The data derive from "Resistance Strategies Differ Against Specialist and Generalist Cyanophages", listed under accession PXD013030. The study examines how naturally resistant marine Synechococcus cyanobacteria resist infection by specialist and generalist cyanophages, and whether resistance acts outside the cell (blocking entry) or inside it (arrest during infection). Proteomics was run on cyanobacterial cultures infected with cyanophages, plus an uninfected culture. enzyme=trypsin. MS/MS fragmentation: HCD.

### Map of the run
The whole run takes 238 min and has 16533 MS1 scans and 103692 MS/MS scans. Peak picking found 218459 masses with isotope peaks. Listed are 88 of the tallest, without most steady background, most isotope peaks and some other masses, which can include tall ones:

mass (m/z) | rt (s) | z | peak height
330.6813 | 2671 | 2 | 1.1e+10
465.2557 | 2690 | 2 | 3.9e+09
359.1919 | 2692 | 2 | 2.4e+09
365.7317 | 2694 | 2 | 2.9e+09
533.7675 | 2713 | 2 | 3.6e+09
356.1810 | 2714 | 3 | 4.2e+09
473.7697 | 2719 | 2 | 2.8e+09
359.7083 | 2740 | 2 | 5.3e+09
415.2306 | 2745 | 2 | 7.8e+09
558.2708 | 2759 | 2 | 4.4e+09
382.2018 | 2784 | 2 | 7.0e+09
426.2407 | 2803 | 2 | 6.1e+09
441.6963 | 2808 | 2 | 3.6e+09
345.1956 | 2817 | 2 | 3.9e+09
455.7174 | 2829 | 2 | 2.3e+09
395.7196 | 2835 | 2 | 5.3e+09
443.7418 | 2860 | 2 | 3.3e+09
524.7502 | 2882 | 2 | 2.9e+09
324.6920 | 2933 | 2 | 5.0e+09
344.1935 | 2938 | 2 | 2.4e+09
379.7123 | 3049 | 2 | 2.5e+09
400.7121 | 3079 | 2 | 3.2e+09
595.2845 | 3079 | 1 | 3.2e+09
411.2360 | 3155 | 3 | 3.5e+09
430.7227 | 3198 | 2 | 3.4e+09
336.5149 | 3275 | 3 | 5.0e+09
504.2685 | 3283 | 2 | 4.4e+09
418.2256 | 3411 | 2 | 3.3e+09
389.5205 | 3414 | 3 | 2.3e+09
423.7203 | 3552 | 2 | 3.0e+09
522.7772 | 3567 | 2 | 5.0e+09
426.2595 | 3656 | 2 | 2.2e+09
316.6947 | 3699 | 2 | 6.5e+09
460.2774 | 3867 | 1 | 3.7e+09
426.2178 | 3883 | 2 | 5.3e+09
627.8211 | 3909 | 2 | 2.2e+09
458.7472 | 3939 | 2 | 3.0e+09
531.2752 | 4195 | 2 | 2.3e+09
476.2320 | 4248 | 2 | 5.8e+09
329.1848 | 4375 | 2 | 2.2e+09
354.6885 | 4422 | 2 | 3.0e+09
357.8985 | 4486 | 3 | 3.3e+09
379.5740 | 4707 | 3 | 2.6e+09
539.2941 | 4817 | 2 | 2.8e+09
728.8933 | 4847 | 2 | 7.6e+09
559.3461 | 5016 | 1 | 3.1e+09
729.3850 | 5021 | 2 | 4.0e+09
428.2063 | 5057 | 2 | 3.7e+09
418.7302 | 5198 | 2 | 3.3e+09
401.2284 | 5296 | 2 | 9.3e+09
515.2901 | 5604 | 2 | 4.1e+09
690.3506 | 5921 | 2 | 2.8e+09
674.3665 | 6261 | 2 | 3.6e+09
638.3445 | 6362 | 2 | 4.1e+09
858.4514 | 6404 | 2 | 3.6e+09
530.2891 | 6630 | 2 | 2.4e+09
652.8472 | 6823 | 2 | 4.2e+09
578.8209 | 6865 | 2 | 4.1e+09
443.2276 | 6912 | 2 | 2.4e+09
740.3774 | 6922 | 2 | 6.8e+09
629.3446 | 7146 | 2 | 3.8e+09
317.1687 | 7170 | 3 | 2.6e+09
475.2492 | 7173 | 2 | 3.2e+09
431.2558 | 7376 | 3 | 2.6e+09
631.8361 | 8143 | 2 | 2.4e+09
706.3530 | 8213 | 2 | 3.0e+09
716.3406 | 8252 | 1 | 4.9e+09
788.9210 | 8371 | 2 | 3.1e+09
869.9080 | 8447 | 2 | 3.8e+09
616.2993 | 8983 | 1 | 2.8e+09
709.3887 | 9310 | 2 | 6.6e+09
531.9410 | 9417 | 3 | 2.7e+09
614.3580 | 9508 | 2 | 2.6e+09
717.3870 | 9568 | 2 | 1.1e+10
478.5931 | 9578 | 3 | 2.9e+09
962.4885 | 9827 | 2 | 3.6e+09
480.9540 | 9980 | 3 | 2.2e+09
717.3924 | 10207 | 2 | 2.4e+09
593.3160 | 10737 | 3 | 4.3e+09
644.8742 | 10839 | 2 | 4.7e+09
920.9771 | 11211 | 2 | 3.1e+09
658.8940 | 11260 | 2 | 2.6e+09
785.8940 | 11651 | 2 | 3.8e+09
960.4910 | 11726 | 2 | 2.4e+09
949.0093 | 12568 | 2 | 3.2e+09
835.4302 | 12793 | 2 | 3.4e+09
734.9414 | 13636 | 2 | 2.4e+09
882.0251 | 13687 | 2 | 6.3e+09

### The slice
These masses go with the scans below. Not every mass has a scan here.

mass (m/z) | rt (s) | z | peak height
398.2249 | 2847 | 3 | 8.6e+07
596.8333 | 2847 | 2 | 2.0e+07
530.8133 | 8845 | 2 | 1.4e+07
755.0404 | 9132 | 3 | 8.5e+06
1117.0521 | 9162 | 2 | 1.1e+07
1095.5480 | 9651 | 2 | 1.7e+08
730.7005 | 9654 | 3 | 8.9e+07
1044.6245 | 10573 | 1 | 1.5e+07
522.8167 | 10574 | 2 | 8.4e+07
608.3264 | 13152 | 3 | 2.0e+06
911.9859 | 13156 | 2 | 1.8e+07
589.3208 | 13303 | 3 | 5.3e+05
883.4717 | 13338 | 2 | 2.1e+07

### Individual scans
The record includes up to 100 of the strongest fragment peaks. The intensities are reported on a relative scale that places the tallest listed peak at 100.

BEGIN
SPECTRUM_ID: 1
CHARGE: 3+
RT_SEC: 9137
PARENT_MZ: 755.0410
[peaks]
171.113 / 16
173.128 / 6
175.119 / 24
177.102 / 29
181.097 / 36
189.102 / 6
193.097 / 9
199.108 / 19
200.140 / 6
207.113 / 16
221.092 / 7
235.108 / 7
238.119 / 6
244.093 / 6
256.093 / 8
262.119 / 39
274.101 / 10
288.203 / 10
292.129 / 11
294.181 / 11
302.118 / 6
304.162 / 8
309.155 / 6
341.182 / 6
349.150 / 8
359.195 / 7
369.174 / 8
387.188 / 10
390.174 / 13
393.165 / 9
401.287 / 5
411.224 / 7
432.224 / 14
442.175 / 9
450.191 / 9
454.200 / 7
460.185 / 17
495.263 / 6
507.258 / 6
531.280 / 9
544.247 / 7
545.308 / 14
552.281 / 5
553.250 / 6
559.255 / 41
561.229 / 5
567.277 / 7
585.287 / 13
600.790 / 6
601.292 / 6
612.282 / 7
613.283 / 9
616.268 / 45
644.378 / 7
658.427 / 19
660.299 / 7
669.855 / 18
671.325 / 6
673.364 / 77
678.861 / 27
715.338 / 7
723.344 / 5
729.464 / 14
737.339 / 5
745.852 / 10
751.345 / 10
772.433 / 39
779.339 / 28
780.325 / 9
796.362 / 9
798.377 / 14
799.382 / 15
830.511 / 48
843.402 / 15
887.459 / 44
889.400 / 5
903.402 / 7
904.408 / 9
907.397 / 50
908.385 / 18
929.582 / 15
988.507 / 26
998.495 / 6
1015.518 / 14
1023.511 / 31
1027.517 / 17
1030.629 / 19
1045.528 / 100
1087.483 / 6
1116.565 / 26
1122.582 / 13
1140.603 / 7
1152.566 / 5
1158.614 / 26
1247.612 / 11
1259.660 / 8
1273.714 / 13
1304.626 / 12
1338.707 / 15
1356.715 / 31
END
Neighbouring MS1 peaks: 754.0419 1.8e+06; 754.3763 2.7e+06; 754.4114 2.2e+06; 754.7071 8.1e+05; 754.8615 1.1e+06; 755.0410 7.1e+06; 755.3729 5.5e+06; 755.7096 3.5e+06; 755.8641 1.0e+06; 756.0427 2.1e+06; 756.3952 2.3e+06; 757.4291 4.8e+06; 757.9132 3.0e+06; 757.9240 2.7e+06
Peak assignments: 171.11 (internal AV), 175.12 (y1), 181.10 (internal PT-18), 193.10 (internal GY-28), 199.11 (internal PT), 221.09 (internal GY), 238.12 (b2-64), 256.09 (internal GTD-18), 274.10 (internal GTD), 292.13 (internal YQ), 302.12 (b2), 304.16 (y2), 349.15 (internal GYQ), 387.19 (internal LGTD), 432.22 (y3), 442.18 (b4-18), 460.19 (b4), 545.31 (y4), 552.28 (b6-64), 559.26 (b5), 585.29 (internal PTLGTD), 669.86 (y13-18(2+)), 673.36 (y6), 678.86 (y13(2+)), 715.34 (b7-64), 751.35 (a7), 772.43 (y7), 779.34 (b7), 843.40 (b8-64), 887.46 (y8), 907.40 (b8), 988.51 (y9), 1027.52 (y10-18), 1045.53 (y10), 1087.48 (b10-18), 1140.60 (y11-18), 1158.61 (y11), 1259.66 (y12), 1338.71 (y13-18), 1356.72 (y13)
Best hit: [+57.0215]-M[+15.9949]PSAVGYQPTLGTDVGALQER [toss-up, 50%]

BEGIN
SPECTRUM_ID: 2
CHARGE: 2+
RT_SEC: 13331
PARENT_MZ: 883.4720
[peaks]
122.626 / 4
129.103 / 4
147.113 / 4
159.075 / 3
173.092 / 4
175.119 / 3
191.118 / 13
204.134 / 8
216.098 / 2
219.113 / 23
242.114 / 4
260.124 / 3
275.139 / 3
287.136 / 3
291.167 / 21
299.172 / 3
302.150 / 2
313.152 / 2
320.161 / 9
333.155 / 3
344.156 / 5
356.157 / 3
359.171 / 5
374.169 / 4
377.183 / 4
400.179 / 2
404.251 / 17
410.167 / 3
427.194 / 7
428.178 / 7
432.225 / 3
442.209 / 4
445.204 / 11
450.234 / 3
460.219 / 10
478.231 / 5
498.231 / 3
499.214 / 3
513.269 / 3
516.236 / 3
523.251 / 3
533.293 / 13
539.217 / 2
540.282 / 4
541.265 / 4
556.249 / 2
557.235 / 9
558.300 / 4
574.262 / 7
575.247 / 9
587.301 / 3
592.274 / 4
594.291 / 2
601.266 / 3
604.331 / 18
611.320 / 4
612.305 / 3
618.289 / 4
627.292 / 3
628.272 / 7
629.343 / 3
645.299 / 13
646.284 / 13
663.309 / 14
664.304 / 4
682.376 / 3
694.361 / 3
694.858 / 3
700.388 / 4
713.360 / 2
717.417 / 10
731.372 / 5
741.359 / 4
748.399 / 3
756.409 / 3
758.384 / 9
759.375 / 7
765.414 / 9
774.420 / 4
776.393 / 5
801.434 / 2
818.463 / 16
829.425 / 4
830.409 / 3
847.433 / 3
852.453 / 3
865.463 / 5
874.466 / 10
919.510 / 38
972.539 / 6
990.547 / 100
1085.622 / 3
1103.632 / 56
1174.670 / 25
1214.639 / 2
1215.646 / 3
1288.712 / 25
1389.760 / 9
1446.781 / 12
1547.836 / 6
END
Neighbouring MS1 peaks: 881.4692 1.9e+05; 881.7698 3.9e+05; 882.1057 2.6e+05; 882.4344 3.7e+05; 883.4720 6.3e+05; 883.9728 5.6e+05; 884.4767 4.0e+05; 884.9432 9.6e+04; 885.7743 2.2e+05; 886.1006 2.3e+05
Peak assignments: 129.10 (y1-18), 147.11 (y1), 159.08 (internal TG), 173.09 (internal AT), 191.12 (a2), 204.13 (y2), 216.10 (internal TN), 219.11 (b2), 242.11 (internal TGT-18), 260.12 (internal TGT), 287.14 (internal TNA), 291.17 (y3), 299.17 (internal NAI), 302.15 (b3-18), 320.16 (b3), 344.16 (internal GTNA), 359.17 (b4-18), 374.17 (internal TGTN), 377.18 (b4), 404.25 (y4), 450.23 (a5), 460.22 (b5-18), 478.23 (b5), 533.29 (y5), 574.26 (b6-18), 575.25 (b6-17), 587.30 (y6-17), 592.27 (b6), 604.33 (y6), 645.30 (b7-18), 646.28 (b7-17), 663.31 (b7), 700.39 (y7-17), 717.42 (y7), 748.40 (a8), 758.38 (b8-18), 759.38 (b8-17), 765.41 (y16-18(2+)), 774.42 (y16(2+)), 776.39 (b8), 801.43 (y8-17), 818.46 (y8), 829.43 (b9-18), 830.41 (b9-17), 847.43 (b9), 874.47 (prec-18(2+)), 919.51 (y9), 972.54 (y10-18), 990.55 (y10), 1085.62 (y11-18), 1103.63 (y11), 1174.67 (y12), 1215.65 (b13-18), 1288.71 (y13), 1389.76 (y14), 1446.78 (y15), 1547.84 (y16)
Best hit: FATGTNAIATTLAELSGK [near certain, 99%]

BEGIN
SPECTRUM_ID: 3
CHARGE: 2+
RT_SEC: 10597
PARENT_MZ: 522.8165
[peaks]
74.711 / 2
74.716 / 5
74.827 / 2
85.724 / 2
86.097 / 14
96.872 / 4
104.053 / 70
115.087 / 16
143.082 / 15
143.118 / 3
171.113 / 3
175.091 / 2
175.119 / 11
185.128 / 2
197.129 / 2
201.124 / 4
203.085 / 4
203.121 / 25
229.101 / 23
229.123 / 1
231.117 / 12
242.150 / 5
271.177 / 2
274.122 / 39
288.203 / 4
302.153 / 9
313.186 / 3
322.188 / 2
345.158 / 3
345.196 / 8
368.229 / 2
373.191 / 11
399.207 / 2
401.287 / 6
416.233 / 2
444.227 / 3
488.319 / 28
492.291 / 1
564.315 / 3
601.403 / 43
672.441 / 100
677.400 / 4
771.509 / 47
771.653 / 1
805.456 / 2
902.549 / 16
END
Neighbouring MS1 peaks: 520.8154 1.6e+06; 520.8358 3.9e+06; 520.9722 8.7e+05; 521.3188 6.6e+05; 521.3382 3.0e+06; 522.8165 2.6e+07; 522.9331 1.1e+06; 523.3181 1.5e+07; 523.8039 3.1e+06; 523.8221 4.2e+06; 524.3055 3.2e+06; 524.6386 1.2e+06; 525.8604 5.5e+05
Peak assignments: 86.10 (immonium L/I), 104.05 (immonium M), 115.09 (a2), 143.08 (b2), 143.12 (internal VA-28), 171.11 (internal VA), 175.09 (internal AM-28), 175.12 (y1), 185.13 (internal AL), 201.12 (internal LS), 203.09 (internal AM), 203.12 (internal MV-28), 231.12 (internal MV), 271.18 (y2-17), 274.12 (b3), 288.20 (y2), 302.15 (internal AMV), 345.20 (a4), 373.19 (b4), 401.29 (y3), 416.23 (a5), 444.23 (b5), 488.32 (y4), 601.40 (y5), 672.44 (y6), 771.51 (y7), 902.55 (y8)
Best hit: AAMVALSLLR [near certain, 99%]

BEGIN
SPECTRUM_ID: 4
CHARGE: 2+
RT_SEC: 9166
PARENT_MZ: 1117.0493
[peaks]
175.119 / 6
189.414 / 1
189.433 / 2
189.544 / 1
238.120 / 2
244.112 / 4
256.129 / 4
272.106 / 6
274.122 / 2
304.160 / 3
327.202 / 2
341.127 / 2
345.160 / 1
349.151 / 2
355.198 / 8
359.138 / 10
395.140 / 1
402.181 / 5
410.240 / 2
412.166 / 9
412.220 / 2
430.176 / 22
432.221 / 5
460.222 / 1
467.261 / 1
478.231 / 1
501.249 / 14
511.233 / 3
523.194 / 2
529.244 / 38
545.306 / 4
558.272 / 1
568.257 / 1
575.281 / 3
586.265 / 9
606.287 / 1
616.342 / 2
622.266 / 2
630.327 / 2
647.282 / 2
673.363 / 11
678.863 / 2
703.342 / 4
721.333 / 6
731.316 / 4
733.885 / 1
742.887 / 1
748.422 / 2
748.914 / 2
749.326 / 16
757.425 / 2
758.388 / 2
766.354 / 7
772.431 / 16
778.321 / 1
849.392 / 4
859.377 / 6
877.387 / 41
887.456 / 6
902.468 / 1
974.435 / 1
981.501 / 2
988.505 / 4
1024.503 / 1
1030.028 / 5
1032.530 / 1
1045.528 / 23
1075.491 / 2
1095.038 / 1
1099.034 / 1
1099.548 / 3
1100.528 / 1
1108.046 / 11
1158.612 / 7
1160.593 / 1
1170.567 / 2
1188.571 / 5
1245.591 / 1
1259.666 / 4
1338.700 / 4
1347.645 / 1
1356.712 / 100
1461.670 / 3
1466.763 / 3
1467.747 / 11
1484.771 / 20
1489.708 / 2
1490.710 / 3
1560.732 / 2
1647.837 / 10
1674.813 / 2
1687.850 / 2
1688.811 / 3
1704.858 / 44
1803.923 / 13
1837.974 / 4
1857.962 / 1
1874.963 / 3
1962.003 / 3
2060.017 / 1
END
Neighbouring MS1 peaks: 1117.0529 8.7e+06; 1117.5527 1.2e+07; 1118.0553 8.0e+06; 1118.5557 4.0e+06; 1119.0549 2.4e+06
Peak assignments: 175.12 (y1), 238.12 (internal PSA-18), 244.11 (a2), 256.13 (internal PSA), 272.11 (b2), 304.16 (y2), 341.13 (b3-18), 349.15 (internal GYQ), 355.20 (internal PSAV), 359.14 (b3), 402.18 (a4), 412.17 (b4-18), 412.22 (internal PSAVG), 430.18 (b4), 432.22 (y3), 501.25 (a5), 511.23 (b5-18), 529.24 (b5), 545.31 (y4), 558.27 (a6), 568.26 (b6-18), 575.28 (internal PSAVGY), 586.27 (b6), 616.34 (y5), 673.36 (y6), 678.86 (y13(2+)), 721.33 (a7), 731.32 (b7-18), 733.89 (y14-18(2+)), 742.89 (y14(2+)), 749.33 (b7), 772.43 (y7), 849.39 (a8), 859.38 (b8-18), 877.39 (b8), 887.46 (y8), 902.47 (y17(2+)), 974.44 (b9), 981.50 (y19(2+)), 988.51 (y9), 1030.03 (y20(2+)), 1045.53 (y10), 1075.49 (b10), 1108.05 (prec-18(2+)), 1158.61 (y11), 1170.57 (b11-18), 1188.57 (b11), 1245.59 (b12), 1259.67 (y12), 1338.70 (y13-18), 1356.71 (y13), 1461.67 (b14), 1466.76 (y14-18), 1467.75 (y14-17), 1484.77 (y14), 1560.73 (b15), 1647.84 (y15), 1704.86 (y16), 1803.92 (y17), 1874.96 (y18), 1962.00 (y19)
Best hit: [+43.0058]-MPSAVGYQPTLGTDVGALQER [toss-up, 60%]

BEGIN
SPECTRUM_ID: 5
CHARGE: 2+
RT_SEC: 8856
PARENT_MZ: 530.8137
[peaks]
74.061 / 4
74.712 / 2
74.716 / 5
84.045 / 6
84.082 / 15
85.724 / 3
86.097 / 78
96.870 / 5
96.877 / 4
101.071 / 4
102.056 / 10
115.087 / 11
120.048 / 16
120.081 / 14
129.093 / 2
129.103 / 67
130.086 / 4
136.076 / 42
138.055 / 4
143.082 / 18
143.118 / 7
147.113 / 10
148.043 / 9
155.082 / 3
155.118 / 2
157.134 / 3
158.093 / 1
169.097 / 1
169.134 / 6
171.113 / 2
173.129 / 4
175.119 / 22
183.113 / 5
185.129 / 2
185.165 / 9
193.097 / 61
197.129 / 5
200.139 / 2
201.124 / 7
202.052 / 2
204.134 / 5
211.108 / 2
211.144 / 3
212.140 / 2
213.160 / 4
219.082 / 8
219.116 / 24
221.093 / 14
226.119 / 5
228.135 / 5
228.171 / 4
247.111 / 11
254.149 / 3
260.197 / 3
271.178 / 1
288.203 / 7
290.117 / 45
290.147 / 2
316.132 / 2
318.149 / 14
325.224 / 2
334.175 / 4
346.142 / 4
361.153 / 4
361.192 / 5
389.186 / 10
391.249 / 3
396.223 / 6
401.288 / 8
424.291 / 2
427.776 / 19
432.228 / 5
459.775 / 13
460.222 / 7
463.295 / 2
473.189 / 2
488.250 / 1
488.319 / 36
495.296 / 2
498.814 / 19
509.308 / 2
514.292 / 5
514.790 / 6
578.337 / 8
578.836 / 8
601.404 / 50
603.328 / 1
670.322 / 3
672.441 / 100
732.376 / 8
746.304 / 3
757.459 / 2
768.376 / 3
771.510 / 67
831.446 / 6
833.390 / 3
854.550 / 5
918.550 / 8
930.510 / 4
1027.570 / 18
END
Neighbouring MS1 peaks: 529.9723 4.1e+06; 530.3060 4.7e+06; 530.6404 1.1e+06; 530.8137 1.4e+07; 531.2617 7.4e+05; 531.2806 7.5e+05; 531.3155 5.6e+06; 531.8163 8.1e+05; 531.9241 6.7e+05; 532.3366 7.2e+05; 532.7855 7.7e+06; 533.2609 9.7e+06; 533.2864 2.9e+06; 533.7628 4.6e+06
Relative to scan 3, the neutral mass is about 15.99 Da heavier. The peaks in common include scan 3's b2, y1, y2, y3, y4, y5, y6 and y7. Shifted by that mass: that scan's b3 to 290.12, b4 to 389.19, b5 to 460.22, y8 to 918.55.
Peak assignments: 86.10 (immonium L/I), 115.09 (a2), 143.08 (b2), 143.12 (internal VA-28), 157.13 (internal AL-28), 158.09 (y1-17), 171.11 (internal VA), 173.13 (internal LS-28), 175.12 (y1), 183.11 (internal LS-18), 185.13 (internal AL), 201.12 (internal LS), 219.08 (internal AM[+15.9949]), 219.12 (internal M[+15.9949]V-28), 226.12 (b3-64), 247.11 (internal M[+15.9949]V), 271.18 (y2-17), 288.20 (y2), 290.12 (b3), 318.15 (internal AM[+15.9949]V), 361.19 (a4), 389.19 (b4), 396.22 (b5-64), 401.29 (y3), 427.78 (y8-64(2+)), 432.23 (a5), 459.78 (y8(2+)), 460.22 (b5), 463.30 (y9-64(2+)), 488.32 (y4), 495.30 (y9(2+)), 498.81 (prec-64(2+)), 509.31 (b6-64), 601.40 (y5), 672.44 (y6), 771.51 (y7), 854.55 (y8-64), 918.55 (y8)
Best hit: AAM[+15.9949]VALSLLR [near certain, 99%]

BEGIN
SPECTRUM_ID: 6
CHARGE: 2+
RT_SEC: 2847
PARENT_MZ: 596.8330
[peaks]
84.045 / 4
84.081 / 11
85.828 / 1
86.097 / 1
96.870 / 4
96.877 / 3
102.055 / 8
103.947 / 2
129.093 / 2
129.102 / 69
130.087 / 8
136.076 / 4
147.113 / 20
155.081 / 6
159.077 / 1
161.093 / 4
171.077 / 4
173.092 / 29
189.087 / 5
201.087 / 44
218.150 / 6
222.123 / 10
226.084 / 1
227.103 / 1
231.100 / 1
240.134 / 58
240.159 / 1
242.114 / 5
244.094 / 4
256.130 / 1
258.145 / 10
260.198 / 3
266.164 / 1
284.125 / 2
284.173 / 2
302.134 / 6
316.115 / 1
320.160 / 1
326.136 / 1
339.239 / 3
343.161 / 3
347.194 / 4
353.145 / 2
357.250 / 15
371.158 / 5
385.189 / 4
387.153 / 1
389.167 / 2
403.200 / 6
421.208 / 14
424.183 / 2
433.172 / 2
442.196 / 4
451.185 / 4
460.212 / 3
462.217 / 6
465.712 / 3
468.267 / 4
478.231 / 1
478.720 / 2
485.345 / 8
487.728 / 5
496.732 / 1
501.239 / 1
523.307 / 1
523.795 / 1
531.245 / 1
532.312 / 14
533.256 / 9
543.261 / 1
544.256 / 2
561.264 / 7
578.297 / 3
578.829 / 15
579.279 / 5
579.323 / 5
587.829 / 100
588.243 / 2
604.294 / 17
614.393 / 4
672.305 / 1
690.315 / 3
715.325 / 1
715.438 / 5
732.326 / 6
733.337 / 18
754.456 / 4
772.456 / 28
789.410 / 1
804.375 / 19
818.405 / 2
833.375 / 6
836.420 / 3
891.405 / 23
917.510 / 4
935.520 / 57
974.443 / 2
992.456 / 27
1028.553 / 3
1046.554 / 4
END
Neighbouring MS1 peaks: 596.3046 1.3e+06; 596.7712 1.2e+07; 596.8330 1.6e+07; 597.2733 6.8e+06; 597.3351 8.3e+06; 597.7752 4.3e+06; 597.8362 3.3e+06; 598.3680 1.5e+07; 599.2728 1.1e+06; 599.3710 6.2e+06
Peak assignments: 84.05 (immonium E-18), 84.08 (immonium K-17), 86.10 (immonium L/I), 102.06 (a1), 129.10 (y1-18), 130.09 (y1-17), 136.08 (immonium Y), 147.11 (y1), 159.08 (internal GT), 231.10 (internal TE), 240.13 (b2-18), 258.15 (b2), 260.20 (y2), 339.24 (y3-18), 357.25 (y3), 403.20 (b3-18), 421.21 (b3), 451.19 (internal YGTE), 468.27 (y8(2+)), 478.23 (b4), 485.35 (y4), 523.31 (y9-18(2+)), 523.80 (y9-17(2+)), 532.31 (y9(2+)), 561.26 (b5-18), 579.28 (b5), 587.83 (prec-18(2+)), 614.39 (y5), 690.32 (b6-18), 715.44 (y6), 754.46 (y7-18), 772.46 (y7), 818.41 (b7-18), 836.42 (b7), 917.51 (y8-18), 935.52 (y8), 1028.55 (b9-18), 1046.55 (b9)
Best hit: EKYGTEKPLK [near certain, 99%]

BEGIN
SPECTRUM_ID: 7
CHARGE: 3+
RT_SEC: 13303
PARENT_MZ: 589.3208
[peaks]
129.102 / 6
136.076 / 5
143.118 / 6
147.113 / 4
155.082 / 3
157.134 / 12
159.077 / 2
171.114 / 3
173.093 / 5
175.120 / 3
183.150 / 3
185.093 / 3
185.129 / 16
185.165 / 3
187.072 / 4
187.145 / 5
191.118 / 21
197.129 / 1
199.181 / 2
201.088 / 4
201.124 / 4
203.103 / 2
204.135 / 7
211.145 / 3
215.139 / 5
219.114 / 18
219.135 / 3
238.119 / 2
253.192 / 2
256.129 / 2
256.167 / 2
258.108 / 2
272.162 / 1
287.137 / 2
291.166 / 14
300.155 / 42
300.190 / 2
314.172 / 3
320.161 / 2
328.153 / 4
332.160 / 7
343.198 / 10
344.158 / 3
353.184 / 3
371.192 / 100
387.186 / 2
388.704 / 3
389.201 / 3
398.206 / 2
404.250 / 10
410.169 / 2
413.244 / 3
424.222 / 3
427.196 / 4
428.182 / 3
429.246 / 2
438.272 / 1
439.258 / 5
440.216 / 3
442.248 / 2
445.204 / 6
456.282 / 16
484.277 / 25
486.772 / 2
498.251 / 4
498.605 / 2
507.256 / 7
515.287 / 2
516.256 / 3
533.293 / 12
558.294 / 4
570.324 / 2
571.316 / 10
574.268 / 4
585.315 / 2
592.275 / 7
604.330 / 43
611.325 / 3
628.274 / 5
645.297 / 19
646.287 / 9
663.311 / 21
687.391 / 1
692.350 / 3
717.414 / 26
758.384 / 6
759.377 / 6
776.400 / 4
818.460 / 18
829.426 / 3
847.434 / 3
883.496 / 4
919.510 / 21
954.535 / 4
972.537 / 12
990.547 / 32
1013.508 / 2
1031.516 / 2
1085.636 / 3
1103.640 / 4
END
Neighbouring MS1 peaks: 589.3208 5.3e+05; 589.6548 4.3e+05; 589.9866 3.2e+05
The same neutral mass as scan 2, in a different charge state and at about the same time. Recurring here: that scan's y4, y5, y6, y7, y8, y9, y10 and y11.
Peak assignments: 129.10 (y1-18), 147.11 (y1), 155.08 (internal AT-18), 157.13 (internal AI-28), 159.08 (internal TG), 173.09 (internal AT), 185.09 (internal TT-18), 185.13 (internal AI), 187.15 (internal TL-28), 191.12 (a2), 197.13 (internal TL-18), 201.09 (internal AE), 201.12 (internal LS), 203.10 (internal TT), 204.14 (y2), 215.14 (internal TL), 219.11 (b2), 256.17 (internal AIA), 287.14 (internal TNA), 291.17 (y3), 314.17 (internal LAE), 320.16 (b3), 344.16 (internal GTNA), 387.19 (internal ELSG), 404.25 (y4), 486.77 (y10-18(2+)), 515.29 (y5-18), 533.29 (y5), 574.27 (b6-18), 592.28 (b6), 604.33 (y6), 645.30 (b7-18), 646.29 (b7-17), 663.31 (b7), 717.41 (y7), 758.38 (b8-18), 776.40 (b8), 818.46 (y8), 829.43 (b9-18), 847.43 (b9), 919.51 (y9), 972.54 (y10-18), 990.55 (y10), 1031.52 (b11-18), 1103.64 (y11)
Best hit: FATGTNAIATTLAELSGK [very likely, 90%]

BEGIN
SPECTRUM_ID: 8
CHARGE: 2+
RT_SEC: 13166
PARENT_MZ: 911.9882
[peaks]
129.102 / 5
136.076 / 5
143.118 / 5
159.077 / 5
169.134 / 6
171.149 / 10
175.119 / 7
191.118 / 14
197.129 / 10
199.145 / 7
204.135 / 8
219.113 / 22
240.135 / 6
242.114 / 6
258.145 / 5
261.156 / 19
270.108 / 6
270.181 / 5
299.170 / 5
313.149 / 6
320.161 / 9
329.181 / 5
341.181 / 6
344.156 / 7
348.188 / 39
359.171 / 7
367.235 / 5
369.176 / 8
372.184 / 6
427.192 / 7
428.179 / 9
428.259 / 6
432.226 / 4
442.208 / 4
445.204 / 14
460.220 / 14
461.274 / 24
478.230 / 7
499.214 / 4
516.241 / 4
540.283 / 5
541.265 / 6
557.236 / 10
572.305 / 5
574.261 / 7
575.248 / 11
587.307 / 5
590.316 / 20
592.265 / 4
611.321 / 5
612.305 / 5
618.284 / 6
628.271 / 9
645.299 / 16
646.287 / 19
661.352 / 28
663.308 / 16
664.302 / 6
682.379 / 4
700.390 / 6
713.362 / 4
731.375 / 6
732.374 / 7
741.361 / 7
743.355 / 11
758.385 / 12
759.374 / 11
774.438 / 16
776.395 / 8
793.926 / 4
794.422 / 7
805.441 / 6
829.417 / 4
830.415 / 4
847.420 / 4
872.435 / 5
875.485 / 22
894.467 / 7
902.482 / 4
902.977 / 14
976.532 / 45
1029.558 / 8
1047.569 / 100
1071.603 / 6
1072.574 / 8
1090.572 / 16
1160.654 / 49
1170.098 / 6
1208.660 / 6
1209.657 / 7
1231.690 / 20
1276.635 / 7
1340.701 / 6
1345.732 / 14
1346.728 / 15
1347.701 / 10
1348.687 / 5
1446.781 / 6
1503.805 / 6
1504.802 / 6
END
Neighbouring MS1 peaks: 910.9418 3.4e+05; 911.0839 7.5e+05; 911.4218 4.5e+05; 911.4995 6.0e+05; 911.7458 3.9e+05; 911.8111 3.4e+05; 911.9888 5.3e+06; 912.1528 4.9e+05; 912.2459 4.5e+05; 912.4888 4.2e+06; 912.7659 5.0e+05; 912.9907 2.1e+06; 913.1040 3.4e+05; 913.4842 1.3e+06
Peak assignments: -
Best hit: unassigned

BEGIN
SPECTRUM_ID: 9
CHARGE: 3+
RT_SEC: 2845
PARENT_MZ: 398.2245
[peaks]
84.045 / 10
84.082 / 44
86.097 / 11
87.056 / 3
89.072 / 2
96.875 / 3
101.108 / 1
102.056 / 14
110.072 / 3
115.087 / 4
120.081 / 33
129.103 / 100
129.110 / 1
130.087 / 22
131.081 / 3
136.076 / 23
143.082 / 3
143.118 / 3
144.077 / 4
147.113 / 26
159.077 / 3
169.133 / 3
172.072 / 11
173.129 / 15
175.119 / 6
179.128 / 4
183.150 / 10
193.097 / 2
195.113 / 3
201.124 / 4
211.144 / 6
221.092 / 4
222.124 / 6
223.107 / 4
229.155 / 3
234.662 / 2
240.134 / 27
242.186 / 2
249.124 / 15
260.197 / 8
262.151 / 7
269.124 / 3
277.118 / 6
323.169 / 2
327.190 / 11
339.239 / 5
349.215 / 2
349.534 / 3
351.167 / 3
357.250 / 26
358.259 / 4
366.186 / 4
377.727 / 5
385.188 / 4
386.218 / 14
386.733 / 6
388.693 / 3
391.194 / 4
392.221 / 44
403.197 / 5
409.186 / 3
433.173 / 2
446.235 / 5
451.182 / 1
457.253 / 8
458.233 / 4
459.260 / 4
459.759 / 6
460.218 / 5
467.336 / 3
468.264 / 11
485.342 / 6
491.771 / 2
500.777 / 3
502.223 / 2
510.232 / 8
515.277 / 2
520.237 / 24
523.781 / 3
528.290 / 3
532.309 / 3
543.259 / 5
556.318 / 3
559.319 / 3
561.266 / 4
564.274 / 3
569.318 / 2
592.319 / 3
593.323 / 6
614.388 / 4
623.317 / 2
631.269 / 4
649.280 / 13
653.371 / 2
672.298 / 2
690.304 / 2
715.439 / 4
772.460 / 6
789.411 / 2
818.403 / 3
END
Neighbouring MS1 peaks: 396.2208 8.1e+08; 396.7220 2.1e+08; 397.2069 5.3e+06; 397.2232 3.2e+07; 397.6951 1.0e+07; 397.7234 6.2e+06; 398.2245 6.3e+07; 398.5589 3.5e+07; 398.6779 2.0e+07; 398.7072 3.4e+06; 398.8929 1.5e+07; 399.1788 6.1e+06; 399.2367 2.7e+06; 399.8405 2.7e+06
The same neutral mass as scan 6, at another charge and at about the same time. Shared peaks include scan 6's y2, y3, y4, y5, y6, y7, y8(2+) and y9(2+).
Peak assignments: 84.05 (immonium E-18), 84.08 (immonium K-17), 86.10 (immonium L/I), 101.11 (immonium K), 102.06 (a1), 129.10 (y1-18), 130.09 (y1-17), 136.08 (immonium Y), 147.11 (y1), 179.13 (y3(2+)), 234.66 (y4-17(2+)), 240.13 (b2-18), 242.19 (y2-18), 260.20 (y2), 339.24 (y3-18), 349.22 (y6-18(2+)), 357.25 (y3), 377.73 (y7-18(2+)), 386.73 (y7(2+)), 392.22 (prec-18(3+)), 403.20 (b3-18), 451.18 (internal YGTE), 458.23 (b8-18(2+)), 459.26 (y8-18(2+)), 460.22 (b4-18), 467.34 (y4-18), 468.26 (y8(2+)), 485.34 (y4), 523.78 (b9(2+)), 532.31 (y9(2+)), 561.27 (b5-18), 614.39 (y5), 690.30 (b6-18), 715.44 (y6), 772.46 (y7), 818.40 (b7-18)
Best hit: EKYGTEKPLK [near certain, 99%]

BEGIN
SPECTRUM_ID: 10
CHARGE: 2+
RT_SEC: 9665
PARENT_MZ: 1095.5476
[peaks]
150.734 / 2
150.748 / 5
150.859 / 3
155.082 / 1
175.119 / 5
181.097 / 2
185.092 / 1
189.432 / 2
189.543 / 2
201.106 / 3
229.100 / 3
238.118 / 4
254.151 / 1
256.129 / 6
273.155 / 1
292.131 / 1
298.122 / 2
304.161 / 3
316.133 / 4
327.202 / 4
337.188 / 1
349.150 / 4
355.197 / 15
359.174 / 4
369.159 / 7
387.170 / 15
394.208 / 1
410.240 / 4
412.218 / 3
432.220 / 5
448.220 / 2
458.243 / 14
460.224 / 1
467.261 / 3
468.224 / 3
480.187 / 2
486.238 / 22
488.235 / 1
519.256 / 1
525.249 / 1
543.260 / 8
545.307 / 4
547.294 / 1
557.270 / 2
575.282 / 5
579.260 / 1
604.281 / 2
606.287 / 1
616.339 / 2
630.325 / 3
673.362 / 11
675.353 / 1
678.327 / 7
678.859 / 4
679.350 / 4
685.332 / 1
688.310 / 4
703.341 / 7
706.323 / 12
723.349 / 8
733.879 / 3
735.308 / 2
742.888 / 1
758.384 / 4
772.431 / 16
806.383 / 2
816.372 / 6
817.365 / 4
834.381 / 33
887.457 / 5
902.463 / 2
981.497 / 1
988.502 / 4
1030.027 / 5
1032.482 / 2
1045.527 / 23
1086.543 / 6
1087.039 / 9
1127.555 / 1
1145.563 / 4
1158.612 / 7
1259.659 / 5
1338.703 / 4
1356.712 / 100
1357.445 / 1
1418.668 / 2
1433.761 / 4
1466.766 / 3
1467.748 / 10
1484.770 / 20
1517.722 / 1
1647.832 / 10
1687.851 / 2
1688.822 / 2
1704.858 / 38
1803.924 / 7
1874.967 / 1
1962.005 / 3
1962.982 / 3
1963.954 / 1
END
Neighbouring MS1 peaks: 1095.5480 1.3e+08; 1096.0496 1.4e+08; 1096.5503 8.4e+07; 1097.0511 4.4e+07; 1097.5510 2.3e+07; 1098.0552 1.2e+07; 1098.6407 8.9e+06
Peak assignments: 175.12 (y1), 185.09 (internal PS), 201.11 (a2), 229.10 (b2), 238.12 (internal PSA-18), 256.13 (internal PSA), 292.13 (internal YQ), 298.12 (b3-18), 304.16 (y2), 316.13 (b3), 349.15 (internal GYQ), 355.20 (internal PSAV), 359.17 (a4), 369.16 (b4-18), 387.17 (b4), 412.22 (internal PSAVG), 432.22 (y3), 448.22 (internal VGYQ), 458.24 (a5), 468.22 (b5-18), 486.24 (b5), 525.25 (b6-18), 543.26 (b6), 545.31 (y4), 575.28 (internal PSAVGY), 616.34 (y5), 673.36 (y6), 678.33 (a7), 678.86 (y13(2+)), 688.31 (b7-18), 706.32 (b7), 733.88 (y14-18(2+)), 742.89 (y14(2+)), 772.43 (y7), 806.38 (a8), 816.37 (b8-18), 834.38 (b8), 887.46 (y8), 902.46 (y17(2+)), 981.50 (y19(2+)), 988.50 (y9), 1030.03 (y20(2+)), 1032.48 (b10), 1045.53 (y10), 1086.54 (prec-18(2+)), 1087.04 (prec-17(2+)), 1127.56 (b11-18), 1145.56 (b11), 1158.61 (y11), 1259.66 (y12), 1338.70 (y13-18), 1356.71 (y13), 1418.67 (b14), 1466.77 (y14-18), 1467.75 (y14-17), 1484.77 (y14), 1517.72 (b15), 1647.83 (y15), 1704.86 (y16), 1803.92 (y17), 1874.97 (y18), 1962.01 (y19)
Best hit: MPSAVGYQPTLGTDVGALQER [near certain, 99%]

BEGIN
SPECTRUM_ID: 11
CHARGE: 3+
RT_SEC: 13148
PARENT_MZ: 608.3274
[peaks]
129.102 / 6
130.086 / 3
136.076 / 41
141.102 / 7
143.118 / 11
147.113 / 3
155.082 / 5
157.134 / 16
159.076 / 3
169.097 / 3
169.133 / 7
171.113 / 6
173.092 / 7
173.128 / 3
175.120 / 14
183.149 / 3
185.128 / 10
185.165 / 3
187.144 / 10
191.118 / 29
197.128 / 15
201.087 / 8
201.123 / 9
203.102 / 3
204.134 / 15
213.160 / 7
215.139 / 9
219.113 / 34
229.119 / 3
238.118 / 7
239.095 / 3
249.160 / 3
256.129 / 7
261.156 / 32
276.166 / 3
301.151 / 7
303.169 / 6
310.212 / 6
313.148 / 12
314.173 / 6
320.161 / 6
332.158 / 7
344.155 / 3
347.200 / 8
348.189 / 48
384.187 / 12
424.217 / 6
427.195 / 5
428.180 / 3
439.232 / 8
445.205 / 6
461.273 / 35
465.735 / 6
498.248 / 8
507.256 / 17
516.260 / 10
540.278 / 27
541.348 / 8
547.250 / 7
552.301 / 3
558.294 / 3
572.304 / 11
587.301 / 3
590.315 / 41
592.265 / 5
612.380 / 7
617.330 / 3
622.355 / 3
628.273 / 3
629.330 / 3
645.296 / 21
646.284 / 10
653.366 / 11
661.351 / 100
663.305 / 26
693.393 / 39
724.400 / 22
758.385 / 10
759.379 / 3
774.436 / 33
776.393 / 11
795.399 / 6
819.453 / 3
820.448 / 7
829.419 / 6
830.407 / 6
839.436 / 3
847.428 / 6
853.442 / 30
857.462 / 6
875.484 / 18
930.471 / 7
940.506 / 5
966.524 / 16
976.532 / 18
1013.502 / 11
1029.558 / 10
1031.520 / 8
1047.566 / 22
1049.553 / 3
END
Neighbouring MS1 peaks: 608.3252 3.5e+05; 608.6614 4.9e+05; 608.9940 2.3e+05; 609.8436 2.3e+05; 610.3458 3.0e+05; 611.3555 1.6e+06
Peak assignments: -
Best hit: unknown

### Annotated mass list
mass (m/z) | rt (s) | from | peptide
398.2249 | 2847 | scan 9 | EKYGTEKPLK
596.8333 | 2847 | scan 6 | EKYGTEKPLK
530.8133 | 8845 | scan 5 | AAM[+15.9949]VALSLLR
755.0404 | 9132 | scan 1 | [+57.0215]-M[+15.9949]PSAVGYQPTLGTDVGALQER (uncertain)
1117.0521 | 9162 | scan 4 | [+43.0058]-MPSAVGYQPTLGTDVGALQER (uncertain)
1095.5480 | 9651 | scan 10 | MPSAVGYQPTLGTDVGALQER
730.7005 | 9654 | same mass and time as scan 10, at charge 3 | MPSAVGYQPTLGTDVGALQER
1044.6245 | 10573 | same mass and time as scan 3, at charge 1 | AAMVALSLLR
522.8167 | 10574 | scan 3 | AAMVALSLLR
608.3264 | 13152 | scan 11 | unknown
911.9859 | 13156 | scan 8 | unknown
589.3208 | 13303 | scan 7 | FATGTNAIATTLAELSGK
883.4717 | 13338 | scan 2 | FATGTNAIATTLAELSGK